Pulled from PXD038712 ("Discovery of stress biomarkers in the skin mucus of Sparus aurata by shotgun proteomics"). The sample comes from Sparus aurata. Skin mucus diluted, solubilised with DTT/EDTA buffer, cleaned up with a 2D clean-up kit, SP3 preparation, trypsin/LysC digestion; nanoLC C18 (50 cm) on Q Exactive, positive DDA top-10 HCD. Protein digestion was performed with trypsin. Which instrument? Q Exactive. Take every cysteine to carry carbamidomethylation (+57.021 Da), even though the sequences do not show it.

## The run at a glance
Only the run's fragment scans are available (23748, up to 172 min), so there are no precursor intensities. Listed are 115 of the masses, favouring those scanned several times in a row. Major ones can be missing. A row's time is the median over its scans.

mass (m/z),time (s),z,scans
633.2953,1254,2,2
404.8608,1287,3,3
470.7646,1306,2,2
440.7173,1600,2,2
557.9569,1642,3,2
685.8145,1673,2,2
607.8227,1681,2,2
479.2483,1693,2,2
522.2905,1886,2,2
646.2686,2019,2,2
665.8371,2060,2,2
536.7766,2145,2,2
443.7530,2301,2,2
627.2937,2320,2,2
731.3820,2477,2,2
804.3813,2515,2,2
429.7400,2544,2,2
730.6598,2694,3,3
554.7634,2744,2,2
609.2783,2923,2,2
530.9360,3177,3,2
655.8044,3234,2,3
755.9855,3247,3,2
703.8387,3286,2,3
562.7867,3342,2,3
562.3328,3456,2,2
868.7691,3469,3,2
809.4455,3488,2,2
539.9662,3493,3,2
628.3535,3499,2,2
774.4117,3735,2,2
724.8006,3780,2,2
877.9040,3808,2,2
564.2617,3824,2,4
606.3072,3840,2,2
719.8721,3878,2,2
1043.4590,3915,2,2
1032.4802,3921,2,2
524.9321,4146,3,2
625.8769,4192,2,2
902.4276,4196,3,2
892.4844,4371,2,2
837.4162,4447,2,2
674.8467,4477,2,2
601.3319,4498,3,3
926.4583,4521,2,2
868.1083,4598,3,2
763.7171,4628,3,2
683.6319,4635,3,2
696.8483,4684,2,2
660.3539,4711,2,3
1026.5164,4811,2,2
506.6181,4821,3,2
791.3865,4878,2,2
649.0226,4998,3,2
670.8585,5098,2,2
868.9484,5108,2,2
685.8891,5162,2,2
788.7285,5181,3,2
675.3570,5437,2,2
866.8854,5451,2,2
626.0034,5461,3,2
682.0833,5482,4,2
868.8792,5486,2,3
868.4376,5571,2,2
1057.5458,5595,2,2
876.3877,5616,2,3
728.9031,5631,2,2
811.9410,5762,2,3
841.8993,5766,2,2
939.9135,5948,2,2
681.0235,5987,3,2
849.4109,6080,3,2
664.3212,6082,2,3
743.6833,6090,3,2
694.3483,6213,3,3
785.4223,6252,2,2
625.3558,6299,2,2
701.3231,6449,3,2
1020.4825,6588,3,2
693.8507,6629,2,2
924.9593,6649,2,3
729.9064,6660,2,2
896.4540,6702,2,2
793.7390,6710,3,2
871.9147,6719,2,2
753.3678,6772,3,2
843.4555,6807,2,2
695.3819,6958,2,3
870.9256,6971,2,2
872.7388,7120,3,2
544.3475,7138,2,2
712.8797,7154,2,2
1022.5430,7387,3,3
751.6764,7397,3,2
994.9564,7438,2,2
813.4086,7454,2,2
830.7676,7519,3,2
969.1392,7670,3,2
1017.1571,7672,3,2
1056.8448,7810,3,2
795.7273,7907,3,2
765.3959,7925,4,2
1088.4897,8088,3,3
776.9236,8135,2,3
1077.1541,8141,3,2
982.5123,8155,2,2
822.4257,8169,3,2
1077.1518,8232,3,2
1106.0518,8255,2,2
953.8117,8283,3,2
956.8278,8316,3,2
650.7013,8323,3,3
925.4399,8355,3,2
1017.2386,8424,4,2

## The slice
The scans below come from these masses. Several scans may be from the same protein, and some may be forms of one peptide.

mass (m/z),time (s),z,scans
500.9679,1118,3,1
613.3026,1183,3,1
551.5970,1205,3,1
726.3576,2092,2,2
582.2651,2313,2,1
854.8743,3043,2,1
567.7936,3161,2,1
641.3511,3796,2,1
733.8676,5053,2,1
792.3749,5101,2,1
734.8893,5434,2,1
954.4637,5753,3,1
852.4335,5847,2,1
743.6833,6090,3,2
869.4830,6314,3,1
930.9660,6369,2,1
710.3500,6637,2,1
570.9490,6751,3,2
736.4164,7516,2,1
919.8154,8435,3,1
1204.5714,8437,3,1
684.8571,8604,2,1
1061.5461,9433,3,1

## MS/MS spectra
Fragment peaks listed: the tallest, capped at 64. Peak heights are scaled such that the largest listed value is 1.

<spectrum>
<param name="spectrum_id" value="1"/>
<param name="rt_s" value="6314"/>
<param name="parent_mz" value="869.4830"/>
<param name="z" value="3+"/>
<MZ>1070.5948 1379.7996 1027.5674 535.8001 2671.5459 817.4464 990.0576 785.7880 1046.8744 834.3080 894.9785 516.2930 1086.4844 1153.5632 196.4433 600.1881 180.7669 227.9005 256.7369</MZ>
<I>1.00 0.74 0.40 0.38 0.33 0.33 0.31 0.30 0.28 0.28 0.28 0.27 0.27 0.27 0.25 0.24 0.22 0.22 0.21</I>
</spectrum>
Proposed peptide: NSPIAQTPPAHLPVIPGVTSQNVLR
Confidence: low
Alternative assignments: none
Peak annotations: 516.2930 = int PPAHL, 535.8001 = y10^2+, 817.4464 = y7, 990.0576 = y19-NH3^2+, 1070.5948 = y10, 1379.7996 = y13

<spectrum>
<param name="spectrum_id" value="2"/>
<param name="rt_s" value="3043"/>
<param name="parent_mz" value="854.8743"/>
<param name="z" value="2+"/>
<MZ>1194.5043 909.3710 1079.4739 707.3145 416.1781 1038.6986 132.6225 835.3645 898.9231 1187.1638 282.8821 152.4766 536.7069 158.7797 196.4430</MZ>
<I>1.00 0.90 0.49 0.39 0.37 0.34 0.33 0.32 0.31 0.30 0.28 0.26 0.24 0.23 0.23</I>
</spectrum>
Proposed peptide: VSDGGVDGISDVCGSER
Confidence: high
Alternative assignments: none
Peak annotations: 416.1781 = b5, 707.3145 = y6, 909.3710 = y8, 1079.4739 = y10, 1194.5043 = y11

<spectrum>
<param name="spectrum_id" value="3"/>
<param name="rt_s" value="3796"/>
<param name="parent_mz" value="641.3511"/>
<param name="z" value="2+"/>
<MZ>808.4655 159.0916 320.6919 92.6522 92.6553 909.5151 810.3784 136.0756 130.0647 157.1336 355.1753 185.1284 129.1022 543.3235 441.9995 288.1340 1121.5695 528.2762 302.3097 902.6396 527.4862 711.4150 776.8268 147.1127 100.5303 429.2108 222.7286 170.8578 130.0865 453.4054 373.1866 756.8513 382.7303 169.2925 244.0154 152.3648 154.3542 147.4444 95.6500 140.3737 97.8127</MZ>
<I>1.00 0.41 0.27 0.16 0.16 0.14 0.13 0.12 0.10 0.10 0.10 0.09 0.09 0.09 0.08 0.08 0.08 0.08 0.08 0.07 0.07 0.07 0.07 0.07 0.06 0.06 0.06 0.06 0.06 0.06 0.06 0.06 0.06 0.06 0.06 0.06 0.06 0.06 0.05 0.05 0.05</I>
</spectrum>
Proposed peptide: VSWTPAPPATVR
Confidence: high
Alternative assignments: none
Peak annotations: 159.0916 = imm W, 288.1340 = int WT, 320.6919 = y6^2+, 355.1753 = b3-H2O, 373.1866 = b3, 543.3235 = y5, 711.4150 = y7, 808.4655 = y8, 909.5151 = y9

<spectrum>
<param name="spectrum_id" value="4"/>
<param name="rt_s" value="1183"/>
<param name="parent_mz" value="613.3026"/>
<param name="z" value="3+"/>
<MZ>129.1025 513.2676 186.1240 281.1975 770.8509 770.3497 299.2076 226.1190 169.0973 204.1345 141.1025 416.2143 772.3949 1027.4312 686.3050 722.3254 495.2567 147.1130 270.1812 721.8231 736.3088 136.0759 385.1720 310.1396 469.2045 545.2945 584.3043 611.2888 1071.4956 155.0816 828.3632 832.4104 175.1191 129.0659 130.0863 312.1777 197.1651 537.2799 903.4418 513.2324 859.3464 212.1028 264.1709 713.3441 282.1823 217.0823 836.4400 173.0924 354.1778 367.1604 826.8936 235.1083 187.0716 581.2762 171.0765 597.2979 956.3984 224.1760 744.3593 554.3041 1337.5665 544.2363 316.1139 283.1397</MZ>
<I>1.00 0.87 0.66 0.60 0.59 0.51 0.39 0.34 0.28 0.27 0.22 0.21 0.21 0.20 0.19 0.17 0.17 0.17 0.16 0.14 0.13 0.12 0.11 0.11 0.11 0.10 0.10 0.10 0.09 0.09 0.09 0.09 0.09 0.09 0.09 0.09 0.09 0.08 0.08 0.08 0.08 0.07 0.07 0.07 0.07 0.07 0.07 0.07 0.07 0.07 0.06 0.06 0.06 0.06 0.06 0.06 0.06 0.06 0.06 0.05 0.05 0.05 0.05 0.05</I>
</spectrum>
Proposed peptide: GKLPAGGADKDDEAPPDGK
Confidence: very high
Alternative assignments: none
Peak annotations: 129.0659 = int AG, 129.1025 = y1-H2O, 130.0863 = y1-NH3, 141.1025 = b3-H2O^2+, 147.1130 = y1, 169.0973 = b2-NH3, 186.1240 = b2, 187.0716 = int AD, 204.1345 = y2, 226.1190 = int PAG, 281.1975 = b3-H2O, 282.1823 = b3-NH3, 283.1397 = int PAGG, 299.2076 = b3, 310.1396 = int PPD, 316.1139 = int DEA, 354.1778 = int PAGGA, 367.1604 = int PPDG, 416.2143 = y4, 469.2045 = int PAGGAD, 495.2567 = y5-H2O, 513.2676 = y5, 584.3043 = y6, 686.3050 = y14^2+, 713.3441 = y7, 721.8231 = y15^2+, 722.3254 = y15^2+ isotope, 770.3497 = y16^2+, 770.8509 = y16^2+ isotope, 826.8936 = y17^2+, 1071.4956 = y10
Probable co-eluting peptide: QTRPAPQGPAADTPTAEK, charge 3, m/z 612.65; its peaks: 545.2945 = y5, 554.3041 = b5, 832.4104 = y8, 836.4400 = b8, 903.4418 = y9

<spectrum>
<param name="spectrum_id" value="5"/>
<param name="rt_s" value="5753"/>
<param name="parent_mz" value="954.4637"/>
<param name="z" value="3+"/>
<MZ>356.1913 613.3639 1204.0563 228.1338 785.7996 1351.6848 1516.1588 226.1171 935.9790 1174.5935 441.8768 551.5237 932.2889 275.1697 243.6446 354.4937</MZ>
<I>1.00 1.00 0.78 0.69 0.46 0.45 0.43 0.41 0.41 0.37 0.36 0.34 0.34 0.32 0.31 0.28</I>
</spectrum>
Proposed peptide: LNQVCFDDDGSSSPQDRLTLPQLQK
Confidence: low
Alternative assignments: none
Peak annotations: 226.1171 = int PQ, 228.1338 = b2, 275.1697 = y2, 356.1913 = b3, 613.3639 = y5, 1204.0563 = y21^2+

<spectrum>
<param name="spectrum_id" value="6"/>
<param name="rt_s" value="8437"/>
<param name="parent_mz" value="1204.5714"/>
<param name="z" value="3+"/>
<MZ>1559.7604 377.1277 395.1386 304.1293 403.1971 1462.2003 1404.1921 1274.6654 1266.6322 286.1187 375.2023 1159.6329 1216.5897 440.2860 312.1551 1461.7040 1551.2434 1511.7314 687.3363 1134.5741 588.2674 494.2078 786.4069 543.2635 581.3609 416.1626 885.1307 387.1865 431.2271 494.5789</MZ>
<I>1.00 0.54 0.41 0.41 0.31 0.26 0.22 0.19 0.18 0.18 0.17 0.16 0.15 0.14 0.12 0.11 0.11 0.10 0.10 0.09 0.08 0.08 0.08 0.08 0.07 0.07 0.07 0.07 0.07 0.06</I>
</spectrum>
Proposed peptide: FSCVPVDFEVVNVNSALETDDDMNNAITAIRR
Confidence: low
Alternative assignments: none
Peak annotations: 312.1551 = int PVD, 377.1277 = b3-H2O, 395.1386 = b3, 494.2078 = b4, 588.2674 = int PVDFE, 687.3363 = int PVDFEV, 1159.6329 = y10, 1216.5897 = y22^2+, 1274.6654 = y11, 1404.1921 = y25^2+, 1461.7040 = y26^2+, 1462.2003 = y26^2+ isotope, 1551.2434 = y28-NH3^2+, 1559.7604 = y28^2+

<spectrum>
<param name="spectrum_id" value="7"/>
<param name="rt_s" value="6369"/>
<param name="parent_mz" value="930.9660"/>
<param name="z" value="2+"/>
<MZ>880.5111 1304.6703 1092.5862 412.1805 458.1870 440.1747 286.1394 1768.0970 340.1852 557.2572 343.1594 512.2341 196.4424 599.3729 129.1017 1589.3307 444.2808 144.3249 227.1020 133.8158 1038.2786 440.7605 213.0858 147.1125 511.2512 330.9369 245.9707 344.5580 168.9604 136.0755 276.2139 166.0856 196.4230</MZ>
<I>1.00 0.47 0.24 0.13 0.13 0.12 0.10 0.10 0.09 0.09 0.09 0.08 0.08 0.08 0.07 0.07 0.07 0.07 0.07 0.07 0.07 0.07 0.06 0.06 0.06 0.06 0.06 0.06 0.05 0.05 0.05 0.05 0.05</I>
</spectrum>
Proposed peptide: DGLGDVPDPDPPSPELLK
Confidence: high
Alternative assignments: none
Peak annotations: 129.1017 = y1-H2O, 147.1125 = y1, 213.0858 = int PD, 227.1020 = int PE, 286.1394 = b3, 340.1852 = int PEL, 343.1594 = b4, 440.1747 = b5-H2O, 458.1870 = b5, 557.2572 = b6, 599.3729 = y5, 880.5111 = y8, 1092.5862 = y10, 1304.6703 = y12

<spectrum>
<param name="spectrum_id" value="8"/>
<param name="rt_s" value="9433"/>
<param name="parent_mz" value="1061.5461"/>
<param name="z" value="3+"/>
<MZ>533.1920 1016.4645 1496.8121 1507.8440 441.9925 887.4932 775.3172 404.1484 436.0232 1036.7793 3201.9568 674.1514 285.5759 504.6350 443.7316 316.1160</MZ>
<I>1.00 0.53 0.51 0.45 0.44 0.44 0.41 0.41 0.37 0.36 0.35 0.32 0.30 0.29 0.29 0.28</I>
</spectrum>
Proposed peptide: [+42.0106]-MTEELEQILSQLTQPDNAVIQQATAQLK
Confidence: low
Alternative assignments: none
Peak annotations: 404.1484 = b3, 533.1920 = b4, 775.3172 = b6, 887.4932 = y8, 1016.4645 = b8, 1496.8121 = y14

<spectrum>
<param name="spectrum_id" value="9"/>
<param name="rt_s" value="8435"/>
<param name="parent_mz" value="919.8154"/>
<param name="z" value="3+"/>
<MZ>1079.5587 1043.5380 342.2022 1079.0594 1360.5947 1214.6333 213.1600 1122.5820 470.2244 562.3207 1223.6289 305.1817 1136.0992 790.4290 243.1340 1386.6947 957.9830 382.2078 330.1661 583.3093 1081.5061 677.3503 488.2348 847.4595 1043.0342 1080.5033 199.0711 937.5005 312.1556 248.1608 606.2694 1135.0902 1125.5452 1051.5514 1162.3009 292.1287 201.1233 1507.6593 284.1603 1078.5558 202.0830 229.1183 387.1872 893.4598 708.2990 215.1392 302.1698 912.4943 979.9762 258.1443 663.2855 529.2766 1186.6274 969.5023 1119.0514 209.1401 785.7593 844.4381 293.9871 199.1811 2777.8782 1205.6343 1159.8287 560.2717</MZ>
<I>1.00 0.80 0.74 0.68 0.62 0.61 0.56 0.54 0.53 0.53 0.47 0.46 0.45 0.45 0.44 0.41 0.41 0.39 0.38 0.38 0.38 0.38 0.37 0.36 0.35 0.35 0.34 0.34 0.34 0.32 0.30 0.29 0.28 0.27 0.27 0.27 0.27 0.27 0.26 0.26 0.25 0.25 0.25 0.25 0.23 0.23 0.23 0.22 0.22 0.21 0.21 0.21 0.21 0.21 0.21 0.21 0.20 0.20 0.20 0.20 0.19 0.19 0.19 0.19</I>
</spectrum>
Proposed peptide: unknown

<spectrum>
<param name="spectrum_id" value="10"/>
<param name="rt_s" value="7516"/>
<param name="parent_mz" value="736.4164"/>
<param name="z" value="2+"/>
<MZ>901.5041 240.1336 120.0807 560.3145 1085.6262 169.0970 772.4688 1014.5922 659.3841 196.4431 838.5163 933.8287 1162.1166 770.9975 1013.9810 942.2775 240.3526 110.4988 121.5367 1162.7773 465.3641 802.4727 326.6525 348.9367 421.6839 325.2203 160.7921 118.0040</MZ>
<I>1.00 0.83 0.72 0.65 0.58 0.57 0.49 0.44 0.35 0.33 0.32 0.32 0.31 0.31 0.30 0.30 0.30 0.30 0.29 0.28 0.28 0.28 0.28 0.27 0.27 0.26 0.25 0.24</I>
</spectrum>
Proposed peptide: AFPAALELVASGAVR
Confidence: high
Alternative assignments: none
Peak annotations: 120.0807 = imm F, 240.1336 = int PAA, 560.3145 = y6, 659.3841 = y7, 772.4688 = y8, 901.5041 = y9, 1014.5922 = y10, 1085.6262 = y11

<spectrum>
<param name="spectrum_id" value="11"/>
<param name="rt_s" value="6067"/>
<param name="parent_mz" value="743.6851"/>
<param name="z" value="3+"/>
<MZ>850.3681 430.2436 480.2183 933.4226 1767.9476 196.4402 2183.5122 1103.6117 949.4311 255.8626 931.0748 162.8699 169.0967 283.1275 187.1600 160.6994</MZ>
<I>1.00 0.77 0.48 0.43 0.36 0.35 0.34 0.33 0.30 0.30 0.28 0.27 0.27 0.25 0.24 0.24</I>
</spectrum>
Proposed peptide: HQVDPSGEVLSFTQGGCPWK
Confidence: high
Alternative assignments: none
Peak annotations: 430.2436 = y3, 480.2183 = b4, 850.3681 = b8, 933.4226 = y8, 949.4311 = b9

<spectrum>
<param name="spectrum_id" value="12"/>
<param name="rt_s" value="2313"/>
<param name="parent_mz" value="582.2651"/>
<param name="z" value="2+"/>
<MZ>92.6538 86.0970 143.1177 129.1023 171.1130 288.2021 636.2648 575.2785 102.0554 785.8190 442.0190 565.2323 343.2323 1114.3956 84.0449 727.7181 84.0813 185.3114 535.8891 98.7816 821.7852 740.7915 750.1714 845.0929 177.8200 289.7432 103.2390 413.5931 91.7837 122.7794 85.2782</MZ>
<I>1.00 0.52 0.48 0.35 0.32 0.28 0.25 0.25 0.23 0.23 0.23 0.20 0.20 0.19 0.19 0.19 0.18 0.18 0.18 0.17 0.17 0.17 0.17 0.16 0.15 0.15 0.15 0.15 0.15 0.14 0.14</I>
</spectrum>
Proposed peptide: GLEEVAEECK
Confidence: high
Alternative assignments: none
Peak annotations: 84.0449 = imm E-H2O, 84.0813 = imm K-NH3, 86.0970 = imm L/I, 102.0554 = imm E, 129.1023 = y1-H2O, 143.1177 = a2, 171.1130 = b2, 565.2323 = y4, 636.2648 = y5

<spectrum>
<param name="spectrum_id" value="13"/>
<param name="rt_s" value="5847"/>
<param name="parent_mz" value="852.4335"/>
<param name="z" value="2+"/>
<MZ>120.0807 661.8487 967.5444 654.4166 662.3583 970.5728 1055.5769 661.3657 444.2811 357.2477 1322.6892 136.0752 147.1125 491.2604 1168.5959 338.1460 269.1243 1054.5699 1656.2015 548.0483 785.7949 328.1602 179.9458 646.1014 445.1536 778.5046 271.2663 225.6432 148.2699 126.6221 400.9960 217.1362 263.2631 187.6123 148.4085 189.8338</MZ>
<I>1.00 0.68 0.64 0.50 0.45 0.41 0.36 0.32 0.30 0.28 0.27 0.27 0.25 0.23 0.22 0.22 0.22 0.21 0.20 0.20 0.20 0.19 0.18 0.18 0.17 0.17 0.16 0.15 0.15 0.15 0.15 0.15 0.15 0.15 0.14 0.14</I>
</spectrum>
Proposed peptide: FSFPGNSPSEPISPLK
Confidence: high
Alternative assignments: none
Peak annotations: 120.0807 = imm F, 147.1125 = y1, 269.1243 = int PGN, 357.2477 = y3, 444.2811 = y4, 654.4166 = y6, 661.8487 = y13^2+, 967.5444 = y9, 1054.5699 = y10, 1322.6892 = y13

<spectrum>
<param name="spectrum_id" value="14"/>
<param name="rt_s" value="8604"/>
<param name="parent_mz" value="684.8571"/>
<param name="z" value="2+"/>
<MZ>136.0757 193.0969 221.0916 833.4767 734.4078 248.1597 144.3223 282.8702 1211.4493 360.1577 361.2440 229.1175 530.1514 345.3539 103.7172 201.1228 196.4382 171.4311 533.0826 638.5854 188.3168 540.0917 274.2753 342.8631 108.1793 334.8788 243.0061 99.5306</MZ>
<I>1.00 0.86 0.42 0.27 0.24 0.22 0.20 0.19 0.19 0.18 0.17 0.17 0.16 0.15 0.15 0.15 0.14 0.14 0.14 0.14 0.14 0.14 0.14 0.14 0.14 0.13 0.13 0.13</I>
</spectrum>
Proposed peptide: GYSDIVEMLLTK
Confidence: high
Alternative assignments: none
Peak annotations: 136.0757 = imm Y, 193.0969 = a2, 201.1228 = int DI-CO, 221.0916 = b2, 229.1175 = int DI, 248.1597 = y2, 360.1577 = int VEM, 361.2440 = y3, 734.4078 = y6, 833.4767 = y7

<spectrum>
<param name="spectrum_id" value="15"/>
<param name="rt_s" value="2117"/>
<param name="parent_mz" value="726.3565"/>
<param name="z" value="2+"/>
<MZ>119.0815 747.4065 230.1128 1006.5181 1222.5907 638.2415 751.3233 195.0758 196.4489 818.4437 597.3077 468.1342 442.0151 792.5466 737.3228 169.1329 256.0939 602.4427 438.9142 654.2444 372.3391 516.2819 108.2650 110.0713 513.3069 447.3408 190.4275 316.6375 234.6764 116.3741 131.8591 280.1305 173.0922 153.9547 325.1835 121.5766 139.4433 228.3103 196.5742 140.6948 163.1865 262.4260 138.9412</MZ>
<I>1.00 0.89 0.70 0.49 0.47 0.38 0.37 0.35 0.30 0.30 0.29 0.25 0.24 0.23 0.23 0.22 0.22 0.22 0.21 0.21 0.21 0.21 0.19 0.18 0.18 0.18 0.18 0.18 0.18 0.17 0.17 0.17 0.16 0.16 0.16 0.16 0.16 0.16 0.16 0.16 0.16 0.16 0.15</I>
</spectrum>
Proposed peptide: TQSESTAPSVVSMK
Confidence: high
Alternative assignments: none
Peak annotations: 230.1128 = b2, 747.4065 = y7, 818.4437 = y8, 1006.5181 = y10, 1222.5907 = y12

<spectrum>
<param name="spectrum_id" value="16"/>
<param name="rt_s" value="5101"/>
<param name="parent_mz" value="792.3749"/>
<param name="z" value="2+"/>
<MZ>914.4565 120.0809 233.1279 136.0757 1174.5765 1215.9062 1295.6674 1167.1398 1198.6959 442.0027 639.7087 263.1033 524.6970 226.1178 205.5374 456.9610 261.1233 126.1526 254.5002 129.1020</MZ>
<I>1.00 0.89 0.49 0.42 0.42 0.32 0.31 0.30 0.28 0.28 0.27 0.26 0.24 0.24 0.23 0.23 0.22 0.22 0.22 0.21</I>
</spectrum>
Proposed peptide: FDFPYPSTEQPQK
Confidence: high
Alternative assignments: none
Peak annotations: 120.0809 = imm F, 129.1020 = y1-H2O, 136.0757 = imm Y, 226.1178 = int QP, 233.1279 = int PY-CO, 261.1233 = int PY, 263.1033 = b2, 914.4565 = y8, 1174.5765 = y10

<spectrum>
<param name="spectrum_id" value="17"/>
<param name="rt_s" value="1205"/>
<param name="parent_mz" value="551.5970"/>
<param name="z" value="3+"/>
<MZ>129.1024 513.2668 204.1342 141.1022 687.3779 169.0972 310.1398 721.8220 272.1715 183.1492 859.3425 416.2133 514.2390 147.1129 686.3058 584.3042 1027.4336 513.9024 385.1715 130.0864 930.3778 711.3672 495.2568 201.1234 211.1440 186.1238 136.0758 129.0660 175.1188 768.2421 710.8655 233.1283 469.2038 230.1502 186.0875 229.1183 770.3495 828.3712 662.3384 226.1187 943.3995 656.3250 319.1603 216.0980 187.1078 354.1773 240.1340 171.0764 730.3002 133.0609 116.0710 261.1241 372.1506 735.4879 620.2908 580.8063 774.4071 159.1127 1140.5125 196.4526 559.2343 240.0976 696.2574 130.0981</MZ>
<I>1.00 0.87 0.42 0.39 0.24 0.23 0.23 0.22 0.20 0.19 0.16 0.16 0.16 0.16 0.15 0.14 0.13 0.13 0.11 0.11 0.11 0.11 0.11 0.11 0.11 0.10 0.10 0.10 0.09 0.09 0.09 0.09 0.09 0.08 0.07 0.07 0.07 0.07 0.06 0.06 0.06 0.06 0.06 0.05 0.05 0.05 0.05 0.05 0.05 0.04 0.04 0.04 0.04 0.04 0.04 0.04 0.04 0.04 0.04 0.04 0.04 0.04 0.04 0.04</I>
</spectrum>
Compared with scan 4, the neutral mass is about 185.12 Da lighter. The peaks in common include that scan's y1, y2, y4, y5, y6, y14^2+, y15^2+ and y16^2+.
Proposed peptide: LPAGGADKDDEAPPDGK
Confidence: very high
Alternative assignments: none
Peak annotations: 129.1024 = y1-H2O, 130.0864 = y1-NH3, 147.1129 = y1, 183.1492 = a2, 186.0875 = int AGG, 186.1238 = y2-H2O, 187.1078 = y2-NH3, 204.1342 = y2, 211.1440 = b2, 226.1187 = int PAG, 310.1398 = int PPD, 319.1603 = y3, 354.1773 = int PAGGA, 416.2133 = y4, 469.2038 = int PAGGAD, 495.2568 = y5-H2O, 513.2668 = y5, 513.9024 = y16^3+, 514.2390 = y16^3+ isotope, 584.3042 = y6, 686.3058 = y14^2+, 721.8220 = y15^2+, 770.3495 = y16^2+, 828.3712 = y8, 943.3995 = y9, 1140.5125 = b12

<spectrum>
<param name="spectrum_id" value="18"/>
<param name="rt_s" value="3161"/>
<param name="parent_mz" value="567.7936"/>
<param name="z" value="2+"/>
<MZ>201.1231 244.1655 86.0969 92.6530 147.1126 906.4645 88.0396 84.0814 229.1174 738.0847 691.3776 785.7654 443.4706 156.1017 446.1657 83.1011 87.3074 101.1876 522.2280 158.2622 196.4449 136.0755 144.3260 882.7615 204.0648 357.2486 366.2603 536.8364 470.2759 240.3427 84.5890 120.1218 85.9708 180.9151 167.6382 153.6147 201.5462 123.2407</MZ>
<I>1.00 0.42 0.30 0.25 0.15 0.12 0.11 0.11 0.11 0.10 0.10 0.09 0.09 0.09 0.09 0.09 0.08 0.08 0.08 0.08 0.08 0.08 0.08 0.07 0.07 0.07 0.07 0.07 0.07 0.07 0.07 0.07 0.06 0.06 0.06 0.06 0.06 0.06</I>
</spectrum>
Proposed peptide: DISQNGYLPK
Confidence: very high
Alternative assignments: none
Peak annotations: 84.0814 = imm K-NH3, 86.0969 = imm L/I, 88.0396 = a1, 136.0755 = imm Y, 147.1126 = y1, 201.1231 = a2, 229.1174 = b2, 244.1655 = y2, 357.2486 = y3, 691.3776 = y6, 906.4645 = y8

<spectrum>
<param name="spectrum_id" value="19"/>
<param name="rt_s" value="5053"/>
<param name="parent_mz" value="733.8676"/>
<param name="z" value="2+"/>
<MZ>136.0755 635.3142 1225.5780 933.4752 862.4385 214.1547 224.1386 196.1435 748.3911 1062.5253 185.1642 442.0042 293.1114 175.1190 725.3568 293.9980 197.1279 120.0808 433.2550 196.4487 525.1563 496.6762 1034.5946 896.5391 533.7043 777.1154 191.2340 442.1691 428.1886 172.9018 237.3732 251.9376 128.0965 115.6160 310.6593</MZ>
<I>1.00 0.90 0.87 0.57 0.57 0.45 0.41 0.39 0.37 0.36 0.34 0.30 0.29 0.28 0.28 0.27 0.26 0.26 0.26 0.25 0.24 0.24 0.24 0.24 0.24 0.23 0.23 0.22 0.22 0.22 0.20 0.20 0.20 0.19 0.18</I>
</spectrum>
Proposed peptide: QLYEANLPESFR
Confidence: very high
Alternative assignments: none
Peak annotations: 120.0808 = imm F, 136.0755 = imm Y, 175.1190 = y1, 214.1547 = a2, 224.1386 = b2-H2O, 293.1114 = int YE, 635.3142 = y5, 725.3568 = p-NH3^2+, 748.3911 = y6, 862.4385 = y7, 933.4752 = y8, 1062.5253 = y9, 1225.5780 = y10

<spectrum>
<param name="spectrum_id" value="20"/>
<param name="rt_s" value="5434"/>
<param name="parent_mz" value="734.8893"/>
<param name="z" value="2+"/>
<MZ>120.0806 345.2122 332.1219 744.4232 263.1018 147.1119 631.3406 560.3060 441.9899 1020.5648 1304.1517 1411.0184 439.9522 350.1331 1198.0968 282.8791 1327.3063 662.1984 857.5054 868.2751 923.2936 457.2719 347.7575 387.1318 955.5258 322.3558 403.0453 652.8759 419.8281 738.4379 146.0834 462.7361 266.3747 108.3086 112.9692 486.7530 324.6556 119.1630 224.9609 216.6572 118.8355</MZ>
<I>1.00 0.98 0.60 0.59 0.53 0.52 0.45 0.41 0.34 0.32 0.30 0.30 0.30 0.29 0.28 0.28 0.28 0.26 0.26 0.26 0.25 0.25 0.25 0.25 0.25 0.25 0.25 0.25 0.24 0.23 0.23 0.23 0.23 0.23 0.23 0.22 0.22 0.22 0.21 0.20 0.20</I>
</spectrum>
Proposed peptide: FDSVYLLASQPTK
Confidence: very high
Alternative assignments: none
Peak annotations: 120.0806 = imm F, 147.1119 = y1, 263.1018 = b2, 332.1219 = b3-H2O, 345.2122 = y3, 350.1331 = b3, 560.3060 = y5, 631.3406 = y6, 744.4232 = y7, 857.5054 = y8, 1020.5648 = y9

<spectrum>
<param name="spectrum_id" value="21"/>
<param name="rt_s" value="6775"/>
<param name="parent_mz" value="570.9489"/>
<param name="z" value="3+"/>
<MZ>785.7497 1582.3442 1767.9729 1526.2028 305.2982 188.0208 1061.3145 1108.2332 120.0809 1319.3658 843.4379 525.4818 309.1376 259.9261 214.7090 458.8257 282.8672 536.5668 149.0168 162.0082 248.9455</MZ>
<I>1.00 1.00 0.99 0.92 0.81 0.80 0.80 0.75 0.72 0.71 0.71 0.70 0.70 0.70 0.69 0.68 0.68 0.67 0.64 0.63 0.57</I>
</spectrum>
Proposed peptide: unassigned

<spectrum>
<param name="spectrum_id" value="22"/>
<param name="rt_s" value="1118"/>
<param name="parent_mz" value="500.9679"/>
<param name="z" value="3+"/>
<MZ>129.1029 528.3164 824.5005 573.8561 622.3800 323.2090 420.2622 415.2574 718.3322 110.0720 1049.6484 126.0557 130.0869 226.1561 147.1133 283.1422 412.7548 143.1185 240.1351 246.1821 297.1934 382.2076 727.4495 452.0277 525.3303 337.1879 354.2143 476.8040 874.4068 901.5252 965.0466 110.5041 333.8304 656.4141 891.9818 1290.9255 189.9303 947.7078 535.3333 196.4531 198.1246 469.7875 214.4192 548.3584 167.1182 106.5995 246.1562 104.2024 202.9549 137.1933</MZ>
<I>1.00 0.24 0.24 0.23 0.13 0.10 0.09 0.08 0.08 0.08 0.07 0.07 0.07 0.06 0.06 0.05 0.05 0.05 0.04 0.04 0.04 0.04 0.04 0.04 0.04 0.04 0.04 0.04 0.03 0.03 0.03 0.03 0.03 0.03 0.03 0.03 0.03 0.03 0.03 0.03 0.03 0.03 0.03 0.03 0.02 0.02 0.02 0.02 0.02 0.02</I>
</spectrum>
Proposed peptide: [+42.0106]-SKPPPKPAKPGQVK
Confidence: very high
Alternative assignments: none
Peak annotations: 129.1029 = y1-H2O, 130.0869 = y1-NH3, 147.1133 = y1, 240.1351 = b2-H2O, 246.1821 = y2, 283.1422 = int PGQ, 297.1934 = int KPA, 323.2090 = int KPP, 337.1879 = b3-H2O, 354.2143 = int AKPG, 382.2076 = int PGQV, 412.7548 = y8^2+, 415.2574 = y12^3+, 420.2622 = int KPPP, 476.8040 = y9^2+, 525.3303 = y10^2+, 528.3164 = y5, 573.8561 = y11^2+, 622.3800 = y12^2+, 656.4141 = y6, 727.4495 = y7, 824.5005 = y8, 1049.6484 = y10

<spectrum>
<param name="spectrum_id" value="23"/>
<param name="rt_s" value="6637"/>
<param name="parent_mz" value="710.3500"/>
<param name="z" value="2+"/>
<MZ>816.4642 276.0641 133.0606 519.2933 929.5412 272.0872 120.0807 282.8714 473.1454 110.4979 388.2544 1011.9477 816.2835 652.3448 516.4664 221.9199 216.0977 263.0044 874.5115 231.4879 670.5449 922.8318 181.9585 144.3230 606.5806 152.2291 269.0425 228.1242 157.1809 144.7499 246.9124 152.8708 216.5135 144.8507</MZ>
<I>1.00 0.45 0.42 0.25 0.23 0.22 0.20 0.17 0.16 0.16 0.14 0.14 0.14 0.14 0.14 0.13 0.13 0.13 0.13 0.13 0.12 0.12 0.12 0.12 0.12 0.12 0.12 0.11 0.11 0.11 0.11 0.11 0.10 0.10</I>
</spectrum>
Proposed peptide: DCSQLPSIMGALK
Confidence: high
Alternative assignments: none
Peak annotations: 276.0641 = b2, 388.2544 = y4, 473.1454 = b4-H2O, 519.2933 = y5, 816.4642 = y8, 929.5412 = y9

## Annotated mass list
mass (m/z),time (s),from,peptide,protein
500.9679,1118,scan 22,[+42.0106]-SKPPPKPAKPGQVK,OSTF1
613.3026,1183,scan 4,GKLPAGGADKDDEAPPDGK,Zgc:77056 (A0A671VNJ4)
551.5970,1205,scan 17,LPAGGADKDDEAPPDGK,Zgc:77056 (A0A671VNJ4)
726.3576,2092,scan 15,TQSESTAPSVVSMK,"NACHT, LRR and PYD domains-containing protein 5-like (A0A671TP04)"
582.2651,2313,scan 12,GLEEVAEECK,cpdp
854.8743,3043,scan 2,VSDGGVDGISDVCGSER,OPTN
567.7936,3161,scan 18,DISQNGYLPK,PKP1
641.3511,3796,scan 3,VSWTPAPPATVR,Neural cell adhesion molecule L1-like protein (A0A671VY04)
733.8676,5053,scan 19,QLYEANLPESFR,SMAP1
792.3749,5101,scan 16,FDFPYPSTEQPQK,CC2D1B
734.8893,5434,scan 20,FDSVYLLASQPTK,FCGBP
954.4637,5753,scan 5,LNQVCFDDDGSSSPQDRLTLPQLQK (uncertain),"NUP93, if the peptide is right"
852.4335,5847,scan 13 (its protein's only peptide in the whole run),FSFPGNSPSEPISPLK,GORASP2 (rests on one peptide)
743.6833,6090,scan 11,HQVDPSGEVLSFTQGGCPWK,MYG1
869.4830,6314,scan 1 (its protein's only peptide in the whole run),NSPIAQTPPAHLPVIPGVTSQNVLR (uncertain),"EIF4EBP2, if the peptide is right (rests on one peptide)"
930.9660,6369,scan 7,DGLGDVPDPDPPSPELLK,Inosine-uridine preferring nucleoside hydrolase-like (A0A671UFI0)
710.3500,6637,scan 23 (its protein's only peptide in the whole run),DCSQLPSIMGALK,INPP1 (rests on one peptide)
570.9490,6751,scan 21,unlabelled,-
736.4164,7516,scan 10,AFPAALELVASGAVR,GART
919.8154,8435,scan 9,unlabelled,-
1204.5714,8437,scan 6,FSCVPVDFEVVNVNSALETDDDMNNAITAIRR (uncertain),"IDH3G, if the peptide is right"
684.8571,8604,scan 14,GYSDIVEMLLTK,OSTF1
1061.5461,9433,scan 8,[+42.0106]-MTEELEQILSQLTQPDNAVIQQATAQLK (uncertain),"IPO4, if the peptide is right"

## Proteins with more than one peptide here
- Scans 4 and 17: 2 peptides of Zgc:77056 (KIAA1143, A0A671VNJ4). These scans cover residues 78-96 of its 164 residues.
- Scans 14 and 22: 2 peptides of Osteoclast-stimulating factor 1 (OSTF1, A0A671UW34). These scans cover residues 2-15 and 151-162 of its 214 residues.